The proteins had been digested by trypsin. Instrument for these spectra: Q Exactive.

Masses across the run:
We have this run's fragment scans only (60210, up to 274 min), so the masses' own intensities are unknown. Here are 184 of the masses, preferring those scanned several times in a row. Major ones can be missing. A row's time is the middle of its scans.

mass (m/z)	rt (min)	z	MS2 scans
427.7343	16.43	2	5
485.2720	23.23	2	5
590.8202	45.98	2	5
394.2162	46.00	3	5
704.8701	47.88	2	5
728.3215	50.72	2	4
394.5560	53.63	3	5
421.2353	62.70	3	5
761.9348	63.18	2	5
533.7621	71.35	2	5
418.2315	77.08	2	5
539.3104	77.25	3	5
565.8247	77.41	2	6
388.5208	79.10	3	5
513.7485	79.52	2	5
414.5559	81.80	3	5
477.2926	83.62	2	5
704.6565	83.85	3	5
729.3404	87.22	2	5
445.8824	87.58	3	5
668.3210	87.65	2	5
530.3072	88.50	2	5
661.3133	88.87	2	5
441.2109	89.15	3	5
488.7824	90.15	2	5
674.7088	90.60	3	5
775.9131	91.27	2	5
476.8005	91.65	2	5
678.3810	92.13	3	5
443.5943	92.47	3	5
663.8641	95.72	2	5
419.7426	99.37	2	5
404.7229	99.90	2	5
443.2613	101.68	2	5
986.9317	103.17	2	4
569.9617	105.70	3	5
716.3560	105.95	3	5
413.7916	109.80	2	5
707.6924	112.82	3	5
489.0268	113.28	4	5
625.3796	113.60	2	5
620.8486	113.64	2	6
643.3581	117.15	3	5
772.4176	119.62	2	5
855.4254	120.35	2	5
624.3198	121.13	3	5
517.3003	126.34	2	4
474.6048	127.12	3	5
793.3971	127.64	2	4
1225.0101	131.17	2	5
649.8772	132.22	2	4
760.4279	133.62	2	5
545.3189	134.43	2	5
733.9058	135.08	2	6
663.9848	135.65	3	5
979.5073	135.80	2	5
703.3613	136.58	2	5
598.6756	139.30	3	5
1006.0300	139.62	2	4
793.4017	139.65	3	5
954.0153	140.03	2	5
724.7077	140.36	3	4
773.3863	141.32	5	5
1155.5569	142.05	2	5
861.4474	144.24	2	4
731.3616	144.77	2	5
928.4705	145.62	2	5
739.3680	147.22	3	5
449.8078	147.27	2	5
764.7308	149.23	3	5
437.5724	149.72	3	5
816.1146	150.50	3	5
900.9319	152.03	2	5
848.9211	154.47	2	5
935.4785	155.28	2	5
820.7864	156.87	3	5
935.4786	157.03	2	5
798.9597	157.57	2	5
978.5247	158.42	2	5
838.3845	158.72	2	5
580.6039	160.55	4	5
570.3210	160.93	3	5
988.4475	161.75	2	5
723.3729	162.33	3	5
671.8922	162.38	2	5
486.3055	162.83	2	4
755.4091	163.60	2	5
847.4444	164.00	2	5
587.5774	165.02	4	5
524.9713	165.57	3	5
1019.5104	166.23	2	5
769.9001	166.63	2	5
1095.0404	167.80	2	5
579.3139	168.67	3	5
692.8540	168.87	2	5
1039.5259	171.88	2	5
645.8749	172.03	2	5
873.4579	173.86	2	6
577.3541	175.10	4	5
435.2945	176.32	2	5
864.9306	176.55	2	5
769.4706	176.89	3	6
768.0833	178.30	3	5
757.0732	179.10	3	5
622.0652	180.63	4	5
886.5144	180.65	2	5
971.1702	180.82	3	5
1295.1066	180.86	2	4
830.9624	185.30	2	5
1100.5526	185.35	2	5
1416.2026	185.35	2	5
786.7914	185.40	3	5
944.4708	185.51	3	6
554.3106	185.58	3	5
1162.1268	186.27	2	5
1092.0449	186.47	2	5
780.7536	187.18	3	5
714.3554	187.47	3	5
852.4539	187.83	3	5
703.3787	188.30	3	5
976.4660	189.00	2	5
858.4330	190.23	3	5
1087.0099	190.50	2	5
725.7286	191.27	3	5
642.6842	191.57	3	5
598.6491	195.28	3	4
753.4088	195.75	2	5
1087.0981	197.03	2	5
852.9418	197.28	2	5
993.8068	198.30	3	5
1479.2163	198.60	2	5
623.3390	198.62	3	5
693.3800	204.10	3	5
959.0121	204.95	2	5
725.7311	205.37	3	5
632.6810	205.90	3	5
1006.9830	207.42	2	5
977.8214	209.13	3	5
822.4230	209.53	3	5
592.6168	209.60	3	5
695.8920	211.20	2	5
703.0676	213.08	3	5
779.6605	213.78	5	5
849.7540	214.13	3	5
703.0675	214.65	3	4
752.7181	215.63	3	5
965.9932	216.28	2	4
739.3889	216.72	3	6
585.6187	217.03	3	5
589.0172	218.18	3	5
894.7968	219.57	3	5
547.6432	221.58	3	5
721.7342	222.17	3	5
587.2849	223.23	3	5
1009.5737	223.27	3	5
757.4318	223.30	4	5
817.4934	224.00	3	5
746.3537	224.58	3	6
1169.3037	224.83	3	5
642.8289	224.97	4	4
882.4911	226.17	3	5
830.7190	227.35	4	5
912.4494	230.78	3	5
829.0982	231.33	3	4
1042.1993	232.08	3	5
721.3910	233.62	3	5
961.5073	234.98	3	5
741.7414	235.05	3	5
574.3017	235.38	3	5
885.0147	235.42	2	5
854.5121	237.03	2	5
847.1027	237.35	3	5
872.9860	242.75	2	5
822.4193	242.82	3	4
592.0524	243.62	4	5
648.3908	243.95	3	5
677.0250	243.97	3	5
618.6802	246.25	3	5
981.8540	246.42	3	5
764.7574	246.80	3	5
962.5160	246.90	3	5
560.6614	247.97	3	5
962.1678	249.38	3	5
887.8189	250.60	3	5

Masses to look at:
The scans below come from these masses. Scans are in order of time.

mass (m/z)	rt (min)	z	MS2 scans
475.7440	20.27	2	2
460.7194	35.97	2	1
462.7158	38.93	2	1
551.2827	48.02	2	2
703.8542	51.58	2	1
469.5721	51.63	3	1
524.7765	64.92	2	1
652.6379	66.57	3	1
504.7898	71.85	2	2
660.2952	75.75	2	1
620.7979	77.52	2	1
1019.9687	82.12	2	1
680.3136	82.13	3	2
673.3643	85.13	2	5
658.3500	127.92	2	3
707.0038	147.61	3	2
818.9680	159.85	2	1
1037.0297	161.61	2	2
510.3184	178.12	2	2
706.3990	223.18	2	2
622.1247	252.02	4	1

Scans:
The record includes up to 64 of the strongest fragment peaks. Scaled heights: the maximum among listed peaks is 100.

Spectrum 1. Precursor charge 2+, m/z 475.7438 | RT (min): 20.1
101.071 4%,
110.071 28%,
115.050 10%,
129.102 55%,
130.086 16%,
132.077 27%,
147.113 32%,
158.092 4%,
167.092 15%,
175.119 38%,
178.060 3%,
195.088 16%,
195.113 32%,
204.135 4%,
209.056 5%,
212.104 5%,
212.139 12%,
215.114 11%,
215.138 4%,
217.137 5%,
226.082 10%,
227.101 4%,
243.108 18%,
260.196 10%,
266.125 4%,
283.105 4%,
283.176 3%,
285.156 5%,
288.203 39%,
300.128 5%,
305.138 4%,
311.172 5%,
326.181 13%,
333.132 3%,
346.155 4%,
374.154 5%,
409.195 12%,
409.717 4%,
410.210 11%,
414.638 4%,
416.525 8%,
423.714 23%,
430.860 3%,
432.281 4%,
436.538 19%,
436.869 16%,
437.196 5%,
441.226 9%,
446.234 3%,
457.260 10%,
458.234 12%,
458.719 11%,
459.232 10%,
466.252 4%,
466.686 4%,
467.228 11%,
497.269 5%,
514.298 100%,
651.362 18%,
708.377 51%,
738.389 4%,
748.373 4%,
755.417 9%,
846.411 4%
Peptide: NQGHPE(me)VR
Reliability: good
Ion assignments:
101.071 4% imm(Q),
110.071 28% imm(H),
115.050 10% n/a,
129.102 55% n/a,
130.086 16% n/a,
132.077 27% n/a,
147.113 32% n/a,
158.092 4% y1-NH3+,
167.092 15% int GH-CO,
175.119 38% y1+,
178.060 3% n/a,
195.088 16% int GH,
195.113 32% n/a,
204.135 4% n/a,
209.056 5% n/a,
212.104 5% n/a,
212.139 12% n/a,
215.114 11% a2+,
215.138 4% n/a,
217.137 5% n/a,
226.082 10% b2-NH3+,
227.101 4% n/a,
243.108 18% b2+,
260.196 10% n/a,
266.125 4% n/a,
283.105 4% b3-NH3+,
283.176 3% n/a,
285.156 5% n/a,
288.203 39% n/a,
300.128 5% b3+,
305.138 4% n/a,
311.172 5% n/a,
326.181 13% y5++,
333.132 3% n/a,
346.155 4% n/a,
374.154 5% n/a,
409.195 12% a4+,
409.717 4% y7-H2O++,
410.210 11% y7-NH3++,
414.638 4% n/a,
416.525 8% n/a,
423.714 23% n/a,
430.860 3% n/a,
432.281 4% n/a,
436.538 19% n/a,
436.869 16% n/a,
437.196 5% b4+,
441.226 9% n/a,
446.234 3% n/a,
457.260 10% n/a,
458.234 12% n/a,
458.719 11% n/a,
459.232 10% n/a,
466.252 4% n/a,
466.686 4% n/a,
467.228 11% precursor-NH3++,
497.269 5% y4-NH3+,
514.298 100% y4+,
651.362 18% y5+,
708.377 51% y6+,
738.389 4% n/a,
748.373 4% n/a,
755.417 9% n/a,
846.411 4% n/a

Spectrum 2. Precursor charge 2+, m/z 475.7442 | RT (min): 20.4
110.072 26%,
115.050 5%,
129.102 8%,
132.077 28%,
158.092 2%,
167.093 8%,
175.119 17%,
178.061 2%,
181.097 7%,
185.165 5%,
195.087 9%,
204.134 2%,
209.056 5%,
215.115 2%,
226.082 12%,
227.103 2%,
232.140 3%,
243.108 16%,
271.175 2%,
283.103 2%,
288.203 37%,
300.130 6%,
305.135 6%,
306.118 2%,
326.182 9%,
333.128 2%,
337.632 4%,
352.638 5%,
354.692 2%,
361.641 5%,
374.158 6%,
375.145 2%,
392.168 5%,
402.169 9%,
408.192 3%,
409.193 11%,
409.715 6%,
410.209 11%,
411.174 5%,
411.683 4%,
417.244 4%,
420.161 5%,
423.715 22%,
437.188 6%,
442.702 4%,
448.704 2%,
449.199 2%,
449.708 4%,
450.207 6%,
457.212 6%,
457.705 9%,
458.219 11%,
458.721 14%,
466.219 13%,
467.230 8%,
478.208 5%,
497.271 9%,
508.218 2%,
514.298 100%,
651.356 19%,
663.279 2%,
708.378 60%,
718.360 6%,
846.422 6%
Same precursor as scan 1 and at about the same time. The peaks in common include that scan's b2+, b3+, b4+, y1+, y4+, y5+, y5++ and y6+.
Peptide: NQGHPE(me)VR
Reliability: fair
Ion assignments:
110.072 26% imm(H),
115.050 5% n/a,
129.102 8% n/a,
132.077 28% n/a,
158.092 2% y1-NH3+,
167.093 8% int GH-CO,
175.119 17% y1+,
178.061 2% n/a,
181.097 7% n/a,
185.165 5% n/a,
195.087 9% int GH,
204.134 2% n/a,
209.056 5% n/a,
215.115 2% a2+,
226.082 12% b2-NH3+,
227.103 2% n/a,
232.140 3% n/a,
243.108 16% b2+,
271.175 2% n/a,
283.103 2% b3-NH3+,
288.203 37% n/a,
300.130 6% b3+,
305.135 6% n/a,
306.118 2% n/a,
326.182 9% y5++,
333.128 2% n/a,
337.632 4% n/a,
352.638 5% n/a,
354.692 2% y6++,
361.641 5% n/a,
374.158 6% n/a,
375.145 2% n/a,
392.168 5% n/a,
402.169 9% n/a,
408.192 3% n/a,
409.193 11% a4+,
409.715 6% y7-H2O++,
410.209 11% y7-NH3++,
411.174 5% n/a,
411.683 4% n/a,
417.244 4% y3+,
420.161 5% b4-NH3+,
423.715 22% n/a,
437.188 6% b4+,
442.702 4% n/a,
448.704 2% n/a,
449.199 2% n/a,
449.708 4% n/a,
450.207 6% n/a,
457.212 6% n/a,
457.705 9% n/a,
458.219 11% n/a,
458.721 14% n/a,
466.219 13% n/a,
467.230 8% precursor-NH3++,
478.208 5% n/a,
497.271 9% y4-NH3+,
508.218 2% n/a,
514.298 100% y4+,
651.356 19% y5+,
663.279 2% n/a,
708.378 60% y6+,
718.360 6% n/a,
846.422 6% n/a

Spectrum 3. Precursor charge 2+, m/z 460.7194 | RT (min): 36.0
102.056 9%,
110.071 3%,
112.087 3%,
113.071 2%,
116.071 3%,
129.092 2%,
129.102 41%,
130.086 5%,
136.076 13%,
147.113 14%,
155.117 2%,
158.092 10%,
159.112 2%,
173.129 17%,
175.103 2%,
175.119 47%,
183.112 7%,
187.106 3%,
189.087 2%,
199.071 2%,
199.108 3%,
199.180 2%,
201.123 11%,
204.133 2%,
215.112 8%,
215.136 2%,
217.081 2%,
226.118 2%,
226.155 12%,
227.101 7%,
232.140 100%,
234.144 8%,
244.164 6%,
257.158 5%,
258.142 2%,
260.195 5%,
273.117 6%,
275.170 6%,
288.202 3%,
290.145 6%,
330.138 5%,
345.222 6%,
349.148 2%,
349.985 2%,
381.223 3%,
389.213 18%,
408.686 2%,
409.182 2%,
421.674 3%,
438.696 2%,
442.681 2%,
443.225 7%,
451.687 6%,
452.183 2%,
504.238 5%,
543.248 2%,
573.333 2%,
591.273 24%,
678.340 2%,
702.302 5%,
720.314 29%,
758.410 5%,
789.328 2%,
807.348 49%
Peptide: LSESDVDR
Reliability: firm
Ion assignments:
102.056 9% imm(E),
110.071 3% n/a,
112.087 3% imm(R-NH3),
113.071 2% n/a,
116.071 3% n/a,
129.092 2% n/a,
129.102 41% n/a,
130.086 5% n/a,
136.076 13% n/a,
147.113 14% n/a,
155.117 2% n/a,
158.092 10% y1-NH3+,
159.112 2% n/a,
173.129 17% a2+,
175.103 2% n/a,
175.119 47% y1+,
183.112 7% b2-H2O+,
187.106 3% n/a,
189.087 2% int SE-CO,
199.071 2% int SE-H2O,
199.108 3% n/a,
199.180 2% n/a,
201.123 11% b2+,
204.133 2% n/a,
215.112 8% n/a,
215.136 2% n/a,
217.081 2% int SE,
226.118 2% n/a,
226.155 12% n/a,
227.101 7% n/a,
232.140 100% n/a,
234.144 8% n/a,
244.164 6% n/a,
257.158 5% n/a,
258.142 2% n/a,
260.195 5% n/a,
273.117 6% y2-NH3+,
275.170 6% n/a,
288.202 3% n/a,
290.145 6% y2+,
330.138 5% n/a,
345.222 6% n/a,
349.148 2% n/a,
349.985 2% n/a,
381.223 3% n/a,
389.213 18% y3+,
408.686 2% n/a,
409.182 2% n/a,
421.674 3% n/a,
438.696 2% n/a,
442.681 2% n/a,
443.225 7% n/a,
451.687 6% n/a,
452.183 2% n/a,
504.238 5% y4+,
543.248 2% n/a,
573.333 2% n/a,
591.273 24% y5+,
678.340 2% n/a,
702.302 5% y6-H2O+,
720.314 29% y6+,
758.410 5% n/a,
789.328 2% y7-H2O+,
807.348 49% y7+

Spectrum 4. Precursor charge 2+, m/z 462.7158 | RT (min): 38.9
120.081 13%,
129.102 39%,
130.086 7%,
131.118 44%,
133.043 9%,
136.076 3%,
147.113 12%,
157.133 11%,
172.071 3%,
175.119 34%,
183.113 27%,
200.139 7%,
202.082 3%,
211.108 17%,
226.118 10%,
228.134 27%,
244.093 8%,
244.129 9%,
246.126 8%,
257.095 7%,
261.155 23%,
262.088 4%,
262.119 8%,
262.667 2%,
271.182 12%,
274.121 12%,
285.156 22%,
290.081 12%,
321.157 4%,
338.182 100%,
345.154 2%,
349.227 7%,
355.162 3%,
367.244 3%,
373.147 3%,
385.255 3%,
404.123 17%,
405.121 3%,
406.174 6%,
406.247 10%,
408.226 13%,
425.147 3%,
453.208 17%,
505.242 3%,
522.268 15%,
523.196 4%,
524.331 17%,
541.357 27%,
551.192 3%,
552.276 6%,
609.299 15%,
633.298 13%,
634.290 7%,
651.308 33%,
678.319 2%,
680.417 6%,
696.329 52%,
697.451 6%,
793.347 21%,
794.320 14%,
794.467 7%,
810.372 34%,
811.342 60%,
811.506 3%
Peptide: LC(cam)ENFNK
Reliability: firm
Ion assignments:
120.081 13% imm(F),
129.102 39% y1-H2O+,
130.086 7% y1-NH3+,
131.118 44% n/a,
133.043 9% imm(C(cam)),
136.076 3% n/a,
147.113 12% y1+,
157.133 11% n/a,
172.071 3% n/a,
175.119 34% n/a,
183.113 27% n/a,
200.139 7% n/a,
202.082 3% n/a,
211.108 17% n/a,
226.118 10% n/a,
228.134 27% n/a,
244.093 8% n/a,
244.129 9% y2-NH3+,
246.126 8% a2+,
257.095 7% n/a,
261.155 23% y2+,
262.088 4% n/a,
262.119 8% n/a,
262.667 2% n/a,
271.182 12% n/a,
274.121 12% b2+,
285.156 22% n/a,
290.081 12% n/a,
321.157 4% n/a,
338.182 100% n/a,
345.154 2% n/a,
349.227 7% n/a,
355.162 3% n/a,
367.244 3% n/a,
373.147 3% n/a,
385.255 3% n/a,
404.123 17% int C(cam)EN,
405.121 3% n/a,
406.174 6% y6++,
406.247 10% n/a,
408.226 13% y3+,
425.147 3% n/a,
453.208 17% n/a,
505.242 3% y4-NH3+,
522.268 15% y4+,
523.196 4% n/a,
524.331 17% n/a,
541.357 27% n/a,
551.192 3% int C(cam)ENF,
552.276 6% n/a,
609.299 15% n/a,
633.298 13% y5-H2O+,
634.290 7% y5-NH3+,
651.308 33% y5+,
678.319 2% n/a,
680.417 6% n/a,
696.329 52% n/a,
697.451 6% n/a,
793.347 21% n/a,
794.320 14% y6-NH3+,
794.467 7% n/a,
810.372 34% n/a,
811.342 60% y6+,
811.506 3% n/a
Probable co-eluting peptide: LNSGVDYR (2+, m/z 462.23): y1+ 175.12, b2+ 228.13, y2+ 338.18, y3+ 453.21, y4+ 552.28, y5+ 609.30, y6+ 696.33, y7+ 810.37

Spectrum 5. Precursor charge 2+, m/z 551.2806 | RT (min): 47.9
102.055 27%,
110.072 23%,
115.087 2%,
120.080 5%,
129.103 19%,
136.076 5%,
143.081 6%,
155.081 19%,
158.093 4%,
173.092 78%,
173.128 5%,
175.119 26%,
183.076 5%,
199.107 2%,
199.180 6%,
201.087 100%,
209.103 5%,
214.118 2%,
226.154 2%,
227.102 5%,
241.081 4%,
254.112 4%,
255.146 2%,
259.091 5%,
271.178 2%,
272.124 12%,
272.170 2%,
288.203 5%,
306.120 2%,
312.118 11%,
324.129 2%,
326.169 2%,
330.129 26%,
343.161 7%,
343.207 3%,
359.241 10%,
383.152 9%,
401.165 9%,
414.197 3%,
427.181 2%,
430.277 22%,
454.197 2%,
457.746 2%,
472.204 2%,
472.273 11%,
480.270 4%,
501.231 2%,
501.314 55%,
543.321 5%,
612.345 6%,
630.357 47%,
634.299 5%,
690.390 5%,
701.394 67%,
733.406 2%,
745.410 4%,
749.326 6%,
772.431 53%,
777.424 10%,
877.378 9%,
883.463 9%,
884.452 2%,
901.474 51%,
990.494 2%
Peptide: AEEAAEAAALR
Reliability: firm
Ion assignments:
102.055 27% imm(E),
110.072 23% n/a,
115.087 2% int AA-CO,
120.080 5% n/a,
129.103 19% n/a,
136.076 5% n/a,
143.081 6% int AA,
155.081 19% n/a,
158.093 4% y1-NH3+,
173.092 78% a2+,
173.128 5% n/a,
175.119 26% y1+,
183.076 5% b2-H2O+,
199.107 2% n/a,
199.180 6% n/a,
201.087 100% b2+,
209.103 5% n/a,
214.118 2% int AAA,
226.154 2% n/a,
227.102 5% n/a,
241.081 4% int EE-H2O,
254.112 4% int EAA-H2O,
255.146 2% n/a,
259.091 5% int EE,
271.178 2% y2-NH3+,
272.124 12% int EAA,
272.170 2% n/a,
288.203 5% y2+,
306.120 2% n/a,
312.118 11% b3-H2O+,
324.129 2% n/a,
326.169 2% n/a,
330.129 26% b3+,
343.161 7% int AAEA,
343.207 3% n/a,
359.241 10% y3+,
383.152 9% b4-H2O+,
401.165 9% b4+,
414.197 3% n/a,
427.181 2% n/a,
430.277 22% y4+,
454.197 2% b5-H2O+,
457.746 2% n/a,
472.204 2% b5+,
472.273 11% n/a,
480.270 4% n/a,
501.231 2% n/a,
501.314 55% y5+,
543.321 5% n/a,
612.345 6% y6-H2O+,
630.357 47% y6+,
634.299 5% n/a,
690.390 5% n/a,
701.394 67% y7+,
733.406 2% n/a,
745.410 4% n/a,
749.326 6% n/a,
772.431 53% y8+,
777.424 10% n/a,
877.378 9% n/a,
883.463 9% y9-H2O+,
884.452 2% y9-NH3+,
901.474 51% y9+,
990.494 2% n/a

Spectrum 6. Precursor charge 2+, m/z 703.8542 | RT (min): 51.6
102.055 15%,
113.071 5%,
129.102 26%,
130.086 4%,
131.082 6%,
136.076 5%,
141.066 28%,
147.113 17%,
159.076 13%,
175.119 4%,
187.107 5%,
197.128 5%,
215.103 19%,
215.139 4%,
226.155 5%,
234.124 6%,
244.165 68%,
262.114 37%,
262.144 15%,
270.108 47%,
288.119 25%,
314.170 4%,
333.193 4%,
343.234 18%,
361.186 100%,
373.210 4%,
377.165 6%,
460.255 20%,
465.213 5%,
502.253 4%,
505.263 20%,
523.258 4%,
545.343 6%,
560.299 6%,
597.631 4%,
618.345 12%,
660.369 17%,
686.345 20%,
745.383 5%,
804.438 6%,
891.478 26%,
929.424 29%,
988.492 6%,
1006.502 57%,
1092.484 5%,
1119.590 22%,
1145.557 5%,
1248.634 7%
Peptide: GTEIDSSVIKDDK
Reliability: firm
Ion assignments:
102.055 15% imm(E),
113.071 5% n/a,
129.102 26% y1-H2O+,
130.086 4% y1-NH3+,
131.082 6% a2+,
136.076 5% n/a,
141.066 28% b2-H2O+,
147.113 17% y1+,
159.076 13% b2+,
175.119 4% n/a,
187.107 5% int SV,
197.128 5% n/a,
215.103 19% n/a,
215.139 4% n/a,
226.155 5% n/a,
234.124 6% n/a,
244.165 68% n/a,
262.114 37% n/a,
262.144 15% y2+,
270.108 47% b3-H2O+,
288.119 25% b3+,
314.170 4% n/a,
333.193 4% n/a,
343.234 18% n/a,
361.186 100% n/a,
373.210 4% n/a,
377.165 6% y3+,
460.255 20% n/a,
465.213 5% n/a,
502.253 4% n/a,
505.263 20% y4+,
523.258 4% n/a,
545.343 6% n/a,
560.299 6% y10++,
597.631 4% n/a,
618.345 12% y5+,
660.369 17% n/a,
686.345 20% n/a,
745.383 5% n/a,
804.438 6% y7+,
891.478 26% y8+,
929.424 29% n/a,
988.492 6% y9-H2O+,
1006.502 57% y9+,
1092.484 5% n/a,
1119.590 22% y10+,
1145.557 5% b11+,
1248.634 7% y11+

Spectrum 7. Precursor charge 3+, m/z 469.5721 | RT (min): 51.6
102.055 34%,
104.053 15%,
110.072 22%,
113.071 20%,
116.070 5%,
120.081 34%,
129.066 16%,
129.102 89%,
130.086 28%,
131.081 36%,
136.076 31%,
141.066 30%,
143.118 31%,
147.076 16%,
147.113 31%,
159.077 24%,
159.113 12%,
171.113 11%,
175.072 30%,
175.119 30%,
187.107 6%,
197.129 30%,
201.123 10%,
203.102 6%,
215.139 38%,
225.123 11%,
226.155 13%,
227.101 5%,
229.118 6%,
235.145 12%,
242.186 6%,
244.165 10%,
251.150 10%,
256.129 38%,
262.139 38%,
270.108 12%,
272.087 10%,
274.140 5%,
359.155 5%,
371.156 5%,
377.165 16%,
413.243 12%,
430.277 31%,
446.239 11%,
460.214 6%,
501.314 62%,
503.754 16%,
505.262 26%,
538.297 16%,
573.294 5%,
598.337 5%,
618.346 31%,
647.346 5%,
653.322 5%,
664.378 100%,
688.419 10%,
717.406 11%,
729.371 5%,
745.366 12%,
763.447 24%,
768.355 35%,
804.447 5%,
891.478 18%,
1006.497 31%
The same neutral mass as scan 6, at another charge and at about the same time. The peaks in common include scan 6's y1+, y2+, y3+, y4+, y5+, y7+, y8+ and y9+.
Peptide: GTEIDSSVIKDDK
Reliability: firm
Ion assignments:
102.055 34% imm(E),
104.053 15% n/a,
110.072 22% n/a,
113.071 20% n/a,
116.070 5% n/a,
120.081 34% n/a,
129.066 16% n/a,
129.102 89% y1-H2O+,
130.086 28% y1-NH3+,
131.081 36% a2+,
136.076 31% n/a,
141.066 30% b2-H2O+,
143.118 31% n/a,
147.076 16% n/a,
147.113 31% y1+,
159.077 24% b2+,
159.113 12% n/a,
171.113 11% n/a,
175.072 30% n/a,
175.119 30% n/a,
187.107 6% n/a,
197.129 30% n/a,
201.123 10% n/a,
203.102 6% n/a,
215.139 38% n/a,
225.123 11% n/a,
226.155 13% n/a,
227.101 5% n/a,
229.118 6% n/a,
235.145 12% n/a,
242.186 6% n/a,
244.165 10% n/a,
251.150 10% n/a,
256.129 38% int SSV-H2O,
262.139 38% y2+,
270.108 12% b3-H2O+,
272.087 10% n/a,
274.140 5% int SSV,
359.155 5% y3-H2O+,
371.156 5% n/a,
377.165 16% y3+,
413.243 12% n/a,
430.277 31% n/a,
446.239 11% y8++,
460.214 6% n/a,
501.314 62% n/a,
503.754 16% y9++,
505.262 26% y4+,
538.297 16% n/a,
573.294 5% b11++,
598.337 5% n/a,
618.346 31% y5+,
647.346 5% n/a,
653.322 5% n/a,
664.378 100% n/a,
688.419 10% n/a,
717.406 11% y6+,
729.371 5% n/a,
745.366 12% n/a,
763.447 24% n/a,
768.355 35% n/a,
804.447 5% y7+,
891.478 18% y8+,
1006.497 31% y9+

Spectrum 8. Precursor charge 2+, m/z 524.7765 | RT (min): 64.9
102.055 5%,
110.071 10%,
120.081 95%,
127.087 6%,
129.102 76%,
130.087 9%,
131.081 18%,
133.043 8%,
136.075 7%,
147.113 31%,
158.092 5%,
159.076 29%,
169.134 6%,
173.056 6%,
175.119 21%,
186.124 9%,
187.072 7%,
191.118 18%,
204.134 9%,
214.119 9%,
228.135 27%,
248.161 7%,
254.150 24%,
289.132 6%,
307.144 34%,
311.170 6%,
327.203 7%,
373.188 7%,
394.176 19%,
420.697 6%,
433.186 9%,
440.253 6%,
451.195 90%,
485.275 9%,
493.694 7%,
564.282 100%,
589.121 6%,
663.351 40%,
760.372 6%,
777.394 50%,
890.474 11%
Peptide: GTLNVLGSC(cam)K
Reliability: firm
Ion assignments:
102.055 5% n/a,
110.071 10% n/a,
120.081 95% n/a,
127.087 6% n/a,
129.102 76% y1-H2O+,
130.087 9% y1-NH3+,
131.081 18% a2+,
133.043 8% imm(C(cam)),
136.075 7% n/a,
147.113 31% y1+,
158.092 5% n/a,
159.076 29% b2+,
169.134 6% n/a,
173.056 6% n/a,
175.119 21% n/a,
186.124 9% int NV-CO,
187.072 7% n/a,
191.118 18% n/a,
204.134 9% n/a,
214.119 9% int NV,
228.135 27% int LN,
248.161 7% n/a,
254.150 24% b3-H2O+,
289.132 6% y2-H2O+,
307.144 34% y2+,
311.170 6% n/a,
327.203 7% int LNV,
373.188 7% n/a,
394.176 19% y3+,
420.697 6% n/a,
433.186 9% y4-H2O+,
440.253 6% n/a,
451.195 90% y4+,
485.275 9% b5+,
493.694 7% n/a,
564.282 100% y5+,
589.121 6% n/a,
663.351 40% y6+,
760.372 6% y7-NH3+,
777.394 50% y7+,
890.474 11% y8+

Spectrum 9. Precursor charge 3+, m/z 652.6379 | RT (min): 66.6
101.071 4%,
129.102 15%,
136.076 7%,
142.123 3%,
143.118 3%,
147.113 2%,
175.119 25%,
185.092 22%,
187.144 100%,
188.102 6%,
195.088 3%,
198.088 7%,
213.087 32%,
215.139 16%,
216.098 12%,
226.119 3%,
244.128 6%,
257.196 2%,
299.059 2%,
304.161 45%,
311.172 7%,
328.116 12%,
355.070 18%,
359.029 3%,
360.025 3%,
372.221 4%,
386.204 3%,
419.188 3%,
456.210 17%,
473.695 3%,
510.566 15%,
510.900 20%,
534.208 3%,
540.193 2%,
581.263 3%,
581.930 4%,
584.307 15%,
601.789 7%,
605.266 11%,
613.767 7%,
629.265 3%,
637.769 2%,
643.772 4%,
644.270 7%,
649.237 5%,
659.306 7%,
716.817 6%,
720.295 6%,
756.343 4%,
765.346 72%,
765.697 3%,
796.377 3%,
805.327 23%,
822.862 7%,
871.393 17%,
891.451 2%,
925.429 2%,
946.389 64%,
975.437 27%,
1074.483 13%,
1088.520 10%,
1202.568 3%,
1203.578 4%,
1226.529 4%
Peptide: TIPDPDDKKPEDWDER
Reliability: firm
Ion assignments:
101.071 4% n/a,
129.102 15% n/a,
136.076 7% n/a,
142.123 3% n/a,
143.118 3% n/a,
147.113 2% n/a,
175.119 25% y1+,
185.092 22% int PD-CO,
187.144 100% a2+,
188.102 6% n/a,
195.088 3% n/a,
198.088 7% n/a,
213.087 32% int PD,
215.139 16% b2+,
216.098 12% n/a,
226.119 3% n/a,
244.128 6% int DK,
257.196 2% int KK,
299.059 2% n/a,
304.161 45% y2+,
311.172 7% n/a,
328.116 12% int DPD,
355.070 18% n/a,
359.029 3% n/a,
360.025 3% n/a,
372.221 4% int DKK,
386.204 3% n/a,
419.188 3% y3+,
456.210 17% int PDDK,
473.695 3% y7++,
510.566 15% n/a,
510.900 20% n/a,
534.208 3% n/a,
540.193 2% int PDPDD,
581.263 3% y14+++,
581.930 4% n/a,
584.307 15% int PDDKK,
601.789 7% y9++,
605.266 11% y4+,
613.767 7% n/a,
629.265 3% n/a,
637.769 2% n/a,
643.772 4% n/a,
644.270 7% n/a,
649.237 5% n/a,
659.306 7% y10++,
716.817 6% y11++,
720.295 6% y5+,
756.343 4% y12-H2O++,
765.346 72% y12++,
765.697 3% n/a,
796.377 3% n/a,
805.327 23% n/a,
822.862 7% y13++,
871.393 17% y14++,
891.451 2% n/a,
925.429 2% n/a,
946.389 64% y7+,
975.437 27% n/a,
1074.483 13% y8+,
1088.520 10% n/a,
1202.568 3% y9+,
1203.578 4% y9+ iso1,
1226.529 4% n/a

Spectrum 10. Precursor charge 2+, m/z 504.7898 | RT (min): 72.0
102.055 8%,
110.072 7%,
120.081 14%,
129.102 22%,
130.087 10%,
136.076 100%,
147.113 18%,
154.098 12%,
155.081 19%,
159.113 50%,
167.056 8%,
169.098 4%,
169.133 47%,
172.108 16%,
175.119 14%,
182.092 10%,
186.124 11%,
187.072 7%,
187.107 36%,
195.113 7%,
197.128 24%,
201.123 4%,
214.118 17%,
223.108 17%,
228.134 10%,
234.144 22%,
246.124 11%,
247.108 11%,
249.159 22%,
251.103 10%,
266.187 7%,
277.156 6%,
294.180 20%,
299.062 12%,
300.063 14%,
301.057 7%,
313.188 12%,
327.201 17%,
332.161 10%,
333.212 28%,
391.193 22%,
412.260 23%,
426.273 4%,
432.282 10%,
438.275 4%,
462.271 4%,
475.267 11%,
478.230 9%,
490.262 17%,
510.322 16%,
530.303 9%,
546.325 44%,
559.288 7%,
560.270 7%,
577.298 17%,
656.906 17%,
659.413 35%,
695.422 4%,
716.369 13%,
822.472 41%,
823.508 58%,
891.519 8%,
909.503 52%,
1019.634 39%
Peptide: VSYINVVSK
Reliability: firm
Ion assignments:
102.055 8% n/a,
110.072 7% n/a,
120.081 14% n/a,
129.102 22% y1-H2O+,
130.087 10% y1-NH3+,
136.076 100% imm(Y),
147.113 18% y1+,
154.098 12% n/a,
155.081 19% n/a,
159.113 50% a2+,
167.056 8% n/a,
169.098 4% b2-H2O+,
169.133 47% n/a,
172.108 16% n/a,
175.119 14% n/a,
182.092 10% n/a,
186.124 11% int NV-CO,
187.072 7% n/a,
187.107 36% b2+,
195.113 7% n/a,
197.128 24% n/a,
201.123 4% n/a,
214.118 17% int NV,
223.108 17% int SY-CO,
228.134 10% int IN,
234.144 22% y2+,
246.124 11% n/a,
247.108 11% n/a,
249.159 22% int YI-CO,
251.103 10% int SY,
266.187 7% n/a,
277.156 6% int YI,
294.180 20% n/a,
299.062 12% n/a,
300.063 14% n/a,
301.057 7% n/a,
313.188 12% int NVV,
327.201 17% int INV,
332.161 10% b3-H2O+,
333.212 28% y3+,
391.193 22% n/a,
412.260 23% n/a,
426.273 4% int INVV,
432.282 10% y4+,
438.275 4% n/a,
462.271 4% n/a,
475.267 11% n/a,
478.230 9% int SYIN,
490.262 17% n/a,
510.322 16% n/a,
530.303 9% n/a,
546.325 44% y5+,
559.288 7% b5-H2O+,
560.270 7% b5-NH3+,
577.298 17% b5+,
656.906 17% n/a,
659.413 35% y6+,
695.422 4% n/a,
716.369 13% n/a,
822.472 41% y7+,
823.508 58% n/a,
891.519 8% n/a,
909.503 52% y8+,
1019.634 39% n/a

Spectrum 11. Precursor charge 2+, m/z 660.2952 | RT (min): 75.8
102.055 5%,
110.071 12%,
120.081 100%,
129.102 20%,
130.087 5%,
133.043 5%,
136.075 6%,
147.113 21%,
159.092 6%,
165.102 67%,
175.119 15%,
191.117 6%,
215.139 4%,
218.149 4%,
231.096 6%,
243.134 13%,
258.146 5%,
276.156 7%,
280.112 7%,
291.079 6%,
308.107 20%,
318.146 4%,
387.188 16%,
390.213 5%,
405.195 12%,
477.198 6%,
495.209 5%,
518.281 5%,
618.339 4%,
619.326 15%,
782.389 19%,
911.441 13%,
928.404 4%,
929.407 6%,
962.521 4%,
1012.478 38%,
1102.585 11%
Peptide: FC(cam)TEYTIEEK
Reliability: firm
Ion assignments:
102.055 5% imm(E),
110.071 12% n/a,
120.081 100% imm(F),
129.102 20% y1-H2O+,
130.087 5% y1-NH3+,
133.043 5% imm(C(cam)),
136.075 6% imm(Y),
147.113 21% y1+,
159.092 6% n/a,
165.102 67% n/a,
175.119 15% n/a,
191.117 6% n/a,
215.139 4% int TI,
218.149 4% n/a,
231.096 6% int TE,
243.134 13% int IE,
258.146 5% y2-H2O+,
276.156 7% y2+,
280.112 7% a2+,
291.079 6% n/a,
308.107 20% b2+,
318.146 4% n/a,
387.188 16% y3-H2O+,
390.213 5% n/a,
405.195 12% y3+,
477.198 6% n/a,
495.209 5% int TEYT,
518.281 5% y4+,
618.339 4% n/a,
619.326 15% y5+,
782.389 19% y6+,
911.441 13% y7+,
928.404 4% n/a,
929.407 6% n/a,
962.521 4% n/a,
1012.478 38% y8+,
1102.585 11% n/a

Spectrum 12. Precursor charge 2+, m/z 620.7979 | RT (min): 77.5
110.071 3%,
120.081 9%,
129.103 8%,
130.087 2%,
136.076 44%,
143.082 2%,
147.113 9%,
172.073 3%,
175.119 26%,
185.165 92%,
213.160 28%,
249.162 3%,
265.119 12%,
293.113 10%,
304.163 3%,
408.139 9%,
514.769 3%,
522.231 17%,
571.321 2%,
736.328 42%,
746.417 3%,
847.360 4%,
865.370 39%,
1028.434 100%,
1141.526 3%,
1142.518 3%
Peptide: VIYEDVSMER
Reliability: firm
Ion assignments:
110.071 3% n/a,
120.081 9% n/a,
129.103 8% n/a,
130.087 2% n/a,
136.076 44% imm(Y),
143.082 2% n/a,
147.113 9% n/a,
172.073 3% n/a,
175.119 26% y1+,
185.165 92% a2+,
213.160 28% b2+,
249.162 3% n/a,
265.119 12% int YE-CO,
293.113 10% int YE,
304.163 3% y2+,
408.139 9% int YED,
514.769 3% n/a,
522.231 17% y4+,
571.321 2% n/a,
736.328 42% y6+,
746.417 3% n/a,
847.360 4% y7-H2O+,
865.370 39% y7+,
1028.434 100% y8+,
1141.526 3% y9+,
1142.518 3% n/a

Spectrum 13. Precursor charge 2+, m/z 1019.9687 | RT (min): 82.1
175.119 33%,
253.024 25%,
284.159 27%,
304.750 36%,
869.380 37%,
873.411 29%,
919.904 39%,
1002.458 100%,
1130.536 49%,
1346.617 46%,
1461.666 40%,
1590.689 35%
Peptide: VTTFEDSEKESEYGYVR
Reliability: firm
Ion assignments:
175.119 33% y1+,
253.024 25% n/a,
284.159 27% b3-H2O+,
304.750 36% n/a,
869.380 37% y14++,
873.411 29% y7+,
919.904 39% y15++,
1002.458 100% y8+,
1130.536 49% y9+,
1346.617 46% y11+,
1461.666 40% y12+,
1590.689 35% y13+

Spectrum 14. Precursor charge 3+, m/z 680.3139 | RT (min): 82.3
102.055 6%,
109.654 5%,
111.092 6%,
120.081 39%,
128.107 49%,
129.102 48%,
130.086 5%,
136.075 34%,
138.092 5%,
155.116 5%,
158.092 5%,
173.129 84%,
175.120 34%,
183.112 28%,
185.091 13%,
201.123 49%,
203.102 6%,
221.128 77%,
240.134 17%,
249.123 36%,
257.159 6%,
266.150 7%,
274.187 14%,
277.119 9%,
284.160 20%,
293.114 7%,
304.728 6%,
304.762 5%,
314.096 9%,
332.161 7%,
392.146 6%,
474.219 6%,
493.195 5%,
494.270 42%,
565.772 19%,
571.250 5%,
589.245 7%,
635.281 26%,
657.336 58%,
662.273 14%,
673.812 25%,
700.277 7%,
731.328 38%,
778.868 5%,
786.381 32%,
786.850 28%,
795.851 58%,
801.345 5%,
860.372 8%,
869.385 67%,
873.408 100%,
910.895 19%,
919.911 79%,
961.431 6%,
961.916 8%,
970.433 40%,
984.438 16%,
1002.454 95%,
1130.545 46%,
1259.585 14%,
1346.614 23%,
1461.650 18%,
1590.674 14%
The same neutral mass as scan 13, in a different charge state and at about the same time. Recurring here: scan 13's y7+, y8+, y9+, y11+, y12+, y13+, y14++ and y15++.
Peptide: VTTFEDSEKESEYGYVR
Reliability: firm
Ion assignments:
102.055 6% imm(E),
109.654 5% n/a,
111.092 6% n/a,
120.081 39% imm(F),
128.107 49% n/a,
129.102 48% n/a,
130.086 5% n/a,
136.075 34% imm(Y),
138.092 5% n/a,
155.116 5% n/a,
158.092 5% y1-NH3+,
173.129 84% a2+,
175.120 34% y1+,
183.112 28% b2-H2O+,
185.091 13% int TT-H2O,
201.123 49% b2+,
203.102 6% int TT,
221.128 77% int TF-CO,
240.134 17% n/a,
249.123 36% int TF,
257.159 6% y2-NH3+,
266.150 7% n/a,
274.187 14% y2+,
277.119 9% int FE,
284.160 20% b3-H2O+,
293.114 7% int EY,
304.728 6% n/a,
304.762 5% n/a,
314.096 9% n/a,
332.161 7% n/a,
392.146 6% int FED,
474.219 6% int SEKE,
493.195 5% int TFED,
494.270 42% y4+,
565.772 19% y9++,
571.250 5% n/a,
589.245 7% n/a,
635.281 26% n/a,
657.336 58% y5+,
662.273 14% n/a,
673.812 25% y11++,
700.277 7% n/a,
731.328 38% y12++,
778.868 5% n/a,
786.381 32% y6+,
786.850 28% y13-H2O++,
795.851 58% y13++,
801.345 5% n/a,
860.372 8% y14-H2O++,
869.385 67% y14++,
873.408 100% y7+,
910.895 19% y15-H2O++,
919.911 79% y15++,
961.431 6% y16-H2O++,
961.916 8% y16-NH3++,
970.433 40% y16++,
984.438 16% y8-H2O+,
1002.454 95% y8+,
1130.545 46% y9+,
1259.585 14% y10+,
1346.614 23% y11+,
1461.650 18% y12+,
1590.674 14% y13+

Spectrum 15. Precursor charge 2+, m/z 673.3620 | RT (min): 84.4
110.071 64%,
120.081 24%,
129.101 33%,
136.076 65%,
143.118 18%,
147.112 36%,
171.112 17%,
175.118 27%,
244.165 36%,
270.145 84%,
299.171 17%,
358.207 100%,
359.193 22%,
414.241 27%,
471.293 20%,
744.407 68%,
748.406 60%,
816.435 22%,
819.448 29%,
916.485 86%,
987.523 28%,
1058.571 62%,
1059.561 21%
Peptide: STVAATAAMAINPK
Reliability: firm
Ion assignments:
110.071 64% n/a,
120.081 24% n/a,
129.101 33% y1-H2O+,
136.076 65% n/a,
143.118 18% int VA-CO,
147.112 36% y1+,
171.112 17% int VA,
175.118 27% n/a,
244.165 36% y2+,
270.145 84% b3-H2O+,
299.171 17% int AIN,
358.207 100% y3+,
359.193 22% b4+,
414.241 27% n/a,
471.293 20% y4+,
744.407 68% y7+,
748.406 60% n/a,
816.435 22% n/a,
819.448 29% n/a,
916.485 86% y9+,
987.523 28% y10+,
1058.571 62% y11+,
1059.561 21% n/a

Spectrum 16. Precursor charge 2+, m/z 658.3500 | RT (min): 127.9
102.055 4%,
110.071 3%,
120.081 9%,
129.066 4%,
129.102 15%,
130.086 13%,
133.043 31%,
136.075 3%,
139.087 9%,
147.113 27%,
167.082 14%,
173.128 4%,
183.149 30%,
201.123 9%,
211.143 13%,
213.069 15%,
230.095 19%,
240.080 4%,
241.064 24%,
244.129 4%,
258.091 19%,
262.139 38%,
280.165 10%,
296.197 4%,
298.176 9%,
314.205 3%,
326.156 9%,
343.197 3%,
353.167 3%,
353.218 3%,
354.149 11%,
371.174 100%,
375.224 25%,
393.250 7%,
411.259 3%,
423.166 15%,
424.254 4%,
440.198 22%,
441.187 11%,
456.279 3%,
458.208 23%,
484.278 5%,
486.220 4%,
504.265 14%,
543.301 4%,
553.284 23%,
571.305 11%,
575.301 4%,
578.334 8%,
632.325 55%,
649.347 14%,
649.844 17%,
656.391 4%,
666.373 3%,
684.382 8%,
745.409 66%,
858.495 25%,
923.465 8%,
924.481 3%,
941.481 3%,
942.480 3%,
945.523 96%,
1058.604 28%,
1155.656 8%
Peptide: C(cam)PISILGAEIDK
Reliability: firm
Ion assignments:
102.055 4% imm(E),
110.071 3% n/a,
120.081 9% n/a,
129.066 4% int GA,
129.102 15% y1-H2O+,
130.086 13% y1-NH3+,
133.043 31% a1+,
136.075 3% n/a,
139.087 9% n/a,
147.113 27% y1+,
167.082 14% n/a,
173.128 4% int IS-CO,
183.149 30% int PI-CO,
201.123 9% int IS,
211.143 13% int PI,
213.069 15% n/a,
230.095 19% a2+,
240.080 4% b2-H2O+,
241.064 24% n/a,
244.129 4% y2-H2O+,
258.091 19% b2+,
262.139 38% y2+,
280.165 10% int PIS-H2O,
296.197 4% int ISI-H2O,
298.176 9% int PIS,
314.205 3% int ISI,
326.156 9% n/a,
343.197 3% n/a,
353.167 3% b3-H2O+,
353.218 3% n/a,
354.149 11% n/a,
371.174 100% b3+,
375.224 25% y3+,
393.250 7% n/a,
411.259 3% int PISI,
423.166 15% n/a,
424.254 4% n/a,
440.198 22% b4-H2O+,
441.187 11% n/a,
456.279 3% n/a,
458.208 23% b4+,
484.278 5% n/a,
486.220 4% n/a,
504.265 14% y4+,
543.301 4% n/a,
553.284 23% b5-H2O+,
571.305 11% n/a,
575.301 4% y5+,
578.334 8% y11++,
632.325 55% y6+,
649.347 14% precursor-H2O++,
649.844 17% precursor-H2O++ iso1,
656.391 4% n/a,
666.373 3% n/a,
684.382 8% n/a,
745.409 66% y7+,
858.495 25% y8+,
923.465 8% b9-H2O+,
924.481 3% n/a,
941.481 3% b9+,
942.480 3% b9+ iso1,
945.523 96% y9+,
1058.604 28% y10+,
1155.656 8% y11+

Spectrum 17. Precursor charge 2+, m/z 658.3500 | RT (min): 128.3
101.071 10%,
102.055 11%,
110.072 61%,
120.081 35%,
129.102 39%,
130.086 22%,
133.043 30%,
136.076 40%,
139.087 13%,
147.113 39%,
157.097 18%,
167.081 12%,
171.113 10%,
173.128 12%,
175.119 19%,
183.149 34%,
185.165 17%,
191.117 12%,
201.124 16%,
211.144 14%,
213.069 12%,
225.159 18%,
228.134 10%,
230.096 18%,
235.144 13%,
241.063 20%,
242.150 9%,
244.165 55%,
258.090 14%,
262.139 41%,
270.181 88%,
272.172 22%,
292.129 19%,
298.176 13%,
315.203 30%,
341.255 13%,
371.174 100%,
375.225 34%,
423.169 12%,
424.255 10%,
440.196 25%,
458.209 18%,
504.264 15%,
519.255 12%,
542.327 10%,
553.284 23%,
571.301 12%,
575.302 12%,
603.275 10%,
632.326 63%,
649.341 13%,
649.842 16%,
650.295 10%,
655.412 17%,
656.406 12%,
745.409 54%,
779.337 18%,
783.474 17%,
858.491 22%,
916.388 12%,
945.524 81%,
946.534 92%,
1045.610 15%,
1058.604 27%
The same precursor as scan 16 and at about the same time. Shared peaks include scan 16's y3+, y4+, y5+, y6+, y7+, y8+, y9+ and y10+.
Peptide: C(cam)PISILGAEIDK
Reliability: firm
Ion assignments:
101.071 10% n/a,
102.055 11% imm(E),
110.072 61% n/a,
120.081 35% n/a,
129.102 39% y1-H2O+,
130.086 22% y1-NH3+,
133.043 30% a1+,
136.076 40% n/a,
139.087 13% n/a,
147.113 39% y1+,
157.097 18% n/a,
167.081 12% n/a,
171.113 10% int LG,
173.128 12% int IS-CO,
175.119 19% n/a,
183.149 34% int PI-CO,
185.165 17% n/a,
191.117 12% n/a,
201.124 16% int IS,
211.144 14% int PI,
213.069 12% n/a,
225.159 18% n/a,
228.134 10% n/a,
230.096 18% a2+,
235.144 13% n/a,
241.063 20% n/a,
242.150 9% int LGA,
244.165 55% n/a,
258.090 14% b2+,
262.139 41% y2+,
270.181 88% n/a,
272.172 22% n/a,
292.129 19% n/a,
298.176 13% int PIS,
315.203 30% n/a,
341.255 13% n/a,
371.174 100% b3+,
375.225 34% y3+,
423.169 12% n/a,
424.255 10% n/a,
440.196 25% b4-H2O+,
458.209 18% b4+,
504.264 15% y4+,
519.255 12% n/a,
542.327 10% n/a,
553.284 23% b5-H2O+,
571.301 12% n/a,
575.302 12% y5+,
603.275 10% n/a,
632.326 63% y6+,
649.341 13% precursor-H2O++,
649.842 16% precursor-NH3++,
650.295 10% n/a,
655.412 17% n/a,
656.406 12% n/a,
745.409 54% y7+,
779.337 18% n/a,
783.474 17% n/a,
858.491 22% y8+,
916.388 12% n/a,
945.524 81% y9+,
946.534 92% y9+ iso1,
1045.610 15% n/a,
1058.604 27% y10+

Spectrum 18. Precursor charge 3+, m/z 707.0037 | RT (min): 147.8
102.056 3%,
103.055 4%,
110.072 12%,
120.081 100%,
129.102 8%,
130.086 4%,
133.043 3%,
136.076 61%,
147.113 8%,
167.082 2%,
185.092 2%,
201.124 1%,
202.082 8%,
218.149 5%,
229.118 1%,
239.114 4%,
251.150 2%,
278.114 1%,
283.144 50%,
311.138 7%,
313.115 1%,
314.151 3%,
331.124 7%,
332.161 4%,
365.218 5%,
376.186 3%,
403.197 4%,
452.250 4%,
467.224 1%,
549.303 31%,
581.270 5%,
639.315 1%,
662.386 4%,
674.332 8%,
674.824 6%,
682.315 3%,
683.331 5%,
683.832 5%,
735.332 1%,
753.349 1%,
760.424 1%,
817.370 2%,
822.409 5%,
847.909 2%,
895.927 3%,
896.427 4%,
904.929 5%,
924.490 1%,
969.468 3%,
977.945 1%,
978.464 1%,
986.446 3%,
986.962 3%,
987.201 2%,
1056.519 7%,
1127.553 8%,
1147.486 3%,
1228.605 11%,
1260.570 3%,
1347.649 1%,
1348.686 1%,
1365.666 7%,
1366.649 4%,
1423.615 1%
Peptide: unassigned

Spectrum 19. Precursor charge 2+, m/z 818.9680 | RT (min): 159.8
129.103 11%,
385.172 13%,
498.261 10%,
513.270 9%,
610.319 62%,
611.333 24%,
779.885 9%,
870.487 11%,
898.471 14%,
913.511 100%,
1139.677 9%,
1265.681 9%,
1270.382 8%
Peptide: IPGTELLPGDIVSIGR
Reliability: tentative
Ion assignments:
129.103 11% n/a,
385.172 13% int PGTE,
498.261 10% b5+,
513.270 9% n/a,
610.319 62% n/a,
611.333 24% b6+,
779.885 9% n/a,
870.487 11% n/a,
898.471 14% n/a,
913.511 100% y9+,
1139.677 9% y11+,
1265.681 9% n/a,
1270.382 8% n/a

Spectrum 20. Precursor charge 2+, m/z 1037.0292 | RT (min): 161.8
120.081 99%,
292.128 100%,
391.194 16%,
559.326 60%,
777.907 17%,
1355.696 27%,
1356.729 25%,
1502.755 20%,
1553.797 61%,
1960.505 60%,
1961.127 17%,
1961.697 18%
Peptide: SGFVEPTPIQSQGWPMALK
Reliability: good
Ion assignments:
120.081 99% imm(F),
292.128 100% b3+,
391.194 16% b4+,
559.326 60% y5+,
777.907 17% n/a,
1355.696 27% y12+,
1356.729 25% n/a,
1502.755 20% n/a,
1553.797 61% y14+,
1960.505 60% n/a,
1961.127 17% n/a,
1961.697 18% n/a

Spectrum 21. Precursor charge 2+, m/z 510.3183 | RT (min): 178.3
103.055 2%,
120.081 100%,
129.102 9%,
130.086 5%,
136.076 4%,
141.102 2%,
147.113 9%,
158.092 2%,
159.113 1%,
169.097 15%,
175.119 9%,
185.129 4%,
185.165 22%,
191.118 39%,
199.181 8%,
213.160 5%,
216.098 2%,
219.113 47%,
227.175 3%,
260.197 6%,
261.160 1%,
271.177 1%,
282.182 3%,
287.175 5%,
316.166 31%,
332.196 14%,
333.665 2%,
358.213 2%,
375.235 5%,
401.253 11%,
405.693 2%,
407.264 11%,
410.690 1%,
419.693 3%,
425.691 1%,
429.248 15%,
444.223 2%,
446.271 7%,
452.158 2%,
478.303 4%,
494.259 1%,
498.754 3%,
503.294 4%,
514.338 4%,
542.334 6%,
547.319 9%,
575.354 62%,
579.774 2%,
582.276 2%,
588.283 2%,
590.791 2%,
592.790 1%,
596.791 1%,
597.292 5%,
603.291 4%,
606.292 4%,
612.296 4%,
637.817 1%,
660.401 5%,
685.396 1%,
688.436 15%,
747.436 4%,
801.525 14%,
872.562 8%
Peptide: FALLPAFLK
Reliability: firm
Ion assignments:
103.055 2% n/a,
120.081 100% imm(F),
129.102 9% y1-H2O+,
130.086 5% y1-NH3+,
136.076 4% n/a,
141.102 2% int PA-CO,
147.113 9% y1+,
158.092 2% n/a,
159.113 1% n/a,
169.097 15% int PA,
175.119 9% n/a,
185.129 4% int AL,
185.165 22% n/a,
191.118 39% a2+,
199.181 8% int LL-CO,
213.160 5% n/a,
216.098 2% n/a,
219.113 47% b2+,
227.175 3% int LL,
260.197 6% y2+,
261.160 1% int FL,
271.177 1% n/a,
282.182 3% int LPA,
287.175 5% n/a,
316.166 31% int PAF,
332.196 14% b3+,
333.665 2% n/a,
358.213 2% n/a,
375.235 5% n/a,
401.253 11% n/a,
405.693 2% n/a,
407.264 11% y3+,
410.690 1% n/a,
419.693 3% n/a,
425.691 1% n/a,
429.248 15% int LPAF,
444.223 2% n/a,
446.271 7% n/a,
452.158 2% n/a,
478.303 4% y4+,
494.259 1% n/a,
498.754 3% n/a,
503.294 4% n/a,
514.338 4% a5+,
542.334 6% b5+,
547.319 9% n/a,
575.354 62% y5+,
579.774 2% n/a,
582.276 2% n/a,
588.283 2% n/a,
590.791 2% n/a,
592.790 1% n/a,
596.791 1% n/a,
597.292 5% n/a,
603.291 4% n/a,
606.292 4% n/a,
612.296 4% n/a,
637.817 1% n/a,
660.401 5% n/a,
685.396 1% n/a,
688.436 15% y6+,
747.436 4% n/a,
801.525 14% y7+,
872.562 8% y8+

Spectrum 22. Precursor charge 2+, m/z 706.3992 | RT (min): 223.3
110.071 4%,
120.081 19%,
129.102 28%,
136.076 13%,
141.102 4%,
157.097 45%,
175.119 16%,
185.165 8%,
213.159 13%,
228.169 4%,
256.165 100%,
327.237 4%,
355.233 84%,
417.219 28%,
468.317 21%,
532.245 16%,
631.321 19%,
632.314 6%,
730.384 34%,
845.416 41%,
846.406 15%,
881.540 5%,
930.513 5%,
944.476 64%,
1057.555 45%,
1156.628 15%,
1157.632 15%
Peptide: (carb)-LVVIVDVVDQNR
Reliability: good
Ion assignments:
110.071 4% n/a,
120.081 19% n/a,
129.102 28% a1+,
136.076 13% n/a,
141.102 4% n/a,
157.097 45% b1+,
175.119 16% y1+,
185.165 8% int VI-CO,
213.159 13% int VI,
228.169 4% a2+,
256.165 100% b2+,
327.237 4% a3+,
355.233 84% b3+,
417.219 28% y3+,
468.317 21% b4+,
532.245 16% y4+,
631.321 19% n/a,
632.314 6% n/a,
730.384 34% y6+,
845.416 41% y7+,
846.406 15% n/a,
881.540 5% n/a,
930.513 5% n/a,
944.476 64% y8+,
1057.555 45% y9+,
1156.628 15% y10+,
1157.632 15% y10+ iso1

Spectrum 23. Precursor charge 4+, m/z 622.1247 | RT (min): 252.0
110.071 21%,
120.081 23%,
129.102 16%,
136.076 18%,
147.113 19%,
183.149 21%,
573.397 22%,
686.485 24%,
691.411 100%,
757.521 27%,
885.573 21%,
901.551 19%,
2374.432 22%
Peptide: HVLLLDPILGTGNSAVQAISLLLK
Reliability: good
Ion assignments:
110.071 21% imm(H),
120.081 23% n/a,
129.102 16% y1-H2O+,
136.076 18% n/a,
147.113 19% y1+,
183.149 21% n/a,
573.397 22% y5+,
686.485 24% y6+,
691.411 100% b6+,
757.521 27% y7+,
885.573 21% y8+,
901.551 19% b8+,
2374.432 22% n/a

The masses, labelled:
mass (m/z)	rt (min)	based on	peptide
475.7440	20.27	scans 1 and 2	NQGHPE(me)VR
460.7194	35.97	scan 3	LSESDVDR
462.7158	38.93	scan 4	LC(cam)ENFNK
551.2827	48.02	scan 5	AEEAAEAAALR
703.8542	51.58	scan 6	GTEIDSSVIKDDK
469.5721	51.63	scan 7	GTEIDSSVIKDDK
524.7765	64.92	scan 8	GTLNVLGSC(cam)K
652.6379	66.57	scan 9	TIPDPDDKKPEDWDER
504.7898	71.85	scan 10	VSYINVVSK
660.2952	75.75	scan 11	FC(cam)TEYTIEEK
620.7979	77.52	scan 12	VIYEDVSMER
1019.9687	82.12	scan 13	VTTFEDSEKESEYGYVR
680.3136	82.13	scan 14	VTTFEDSEKESEYGYVR
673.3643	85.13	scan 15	STVAATAAMAINPK
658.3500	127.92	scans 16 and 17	C(cam)PISILGAEIDK
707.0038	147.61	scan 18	no label
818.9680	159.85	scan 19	IPGTELLPGDIVSIGR (uncertain)
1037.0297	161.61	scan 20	SGFVEPTPIQSQGWPMALK
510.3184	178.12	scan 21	FALLPAFLK
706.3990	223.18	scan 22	(carb)-LVVIVDVVDQNR
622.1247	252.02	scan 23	HVLLLDPILGTGNSAVQAISLLLK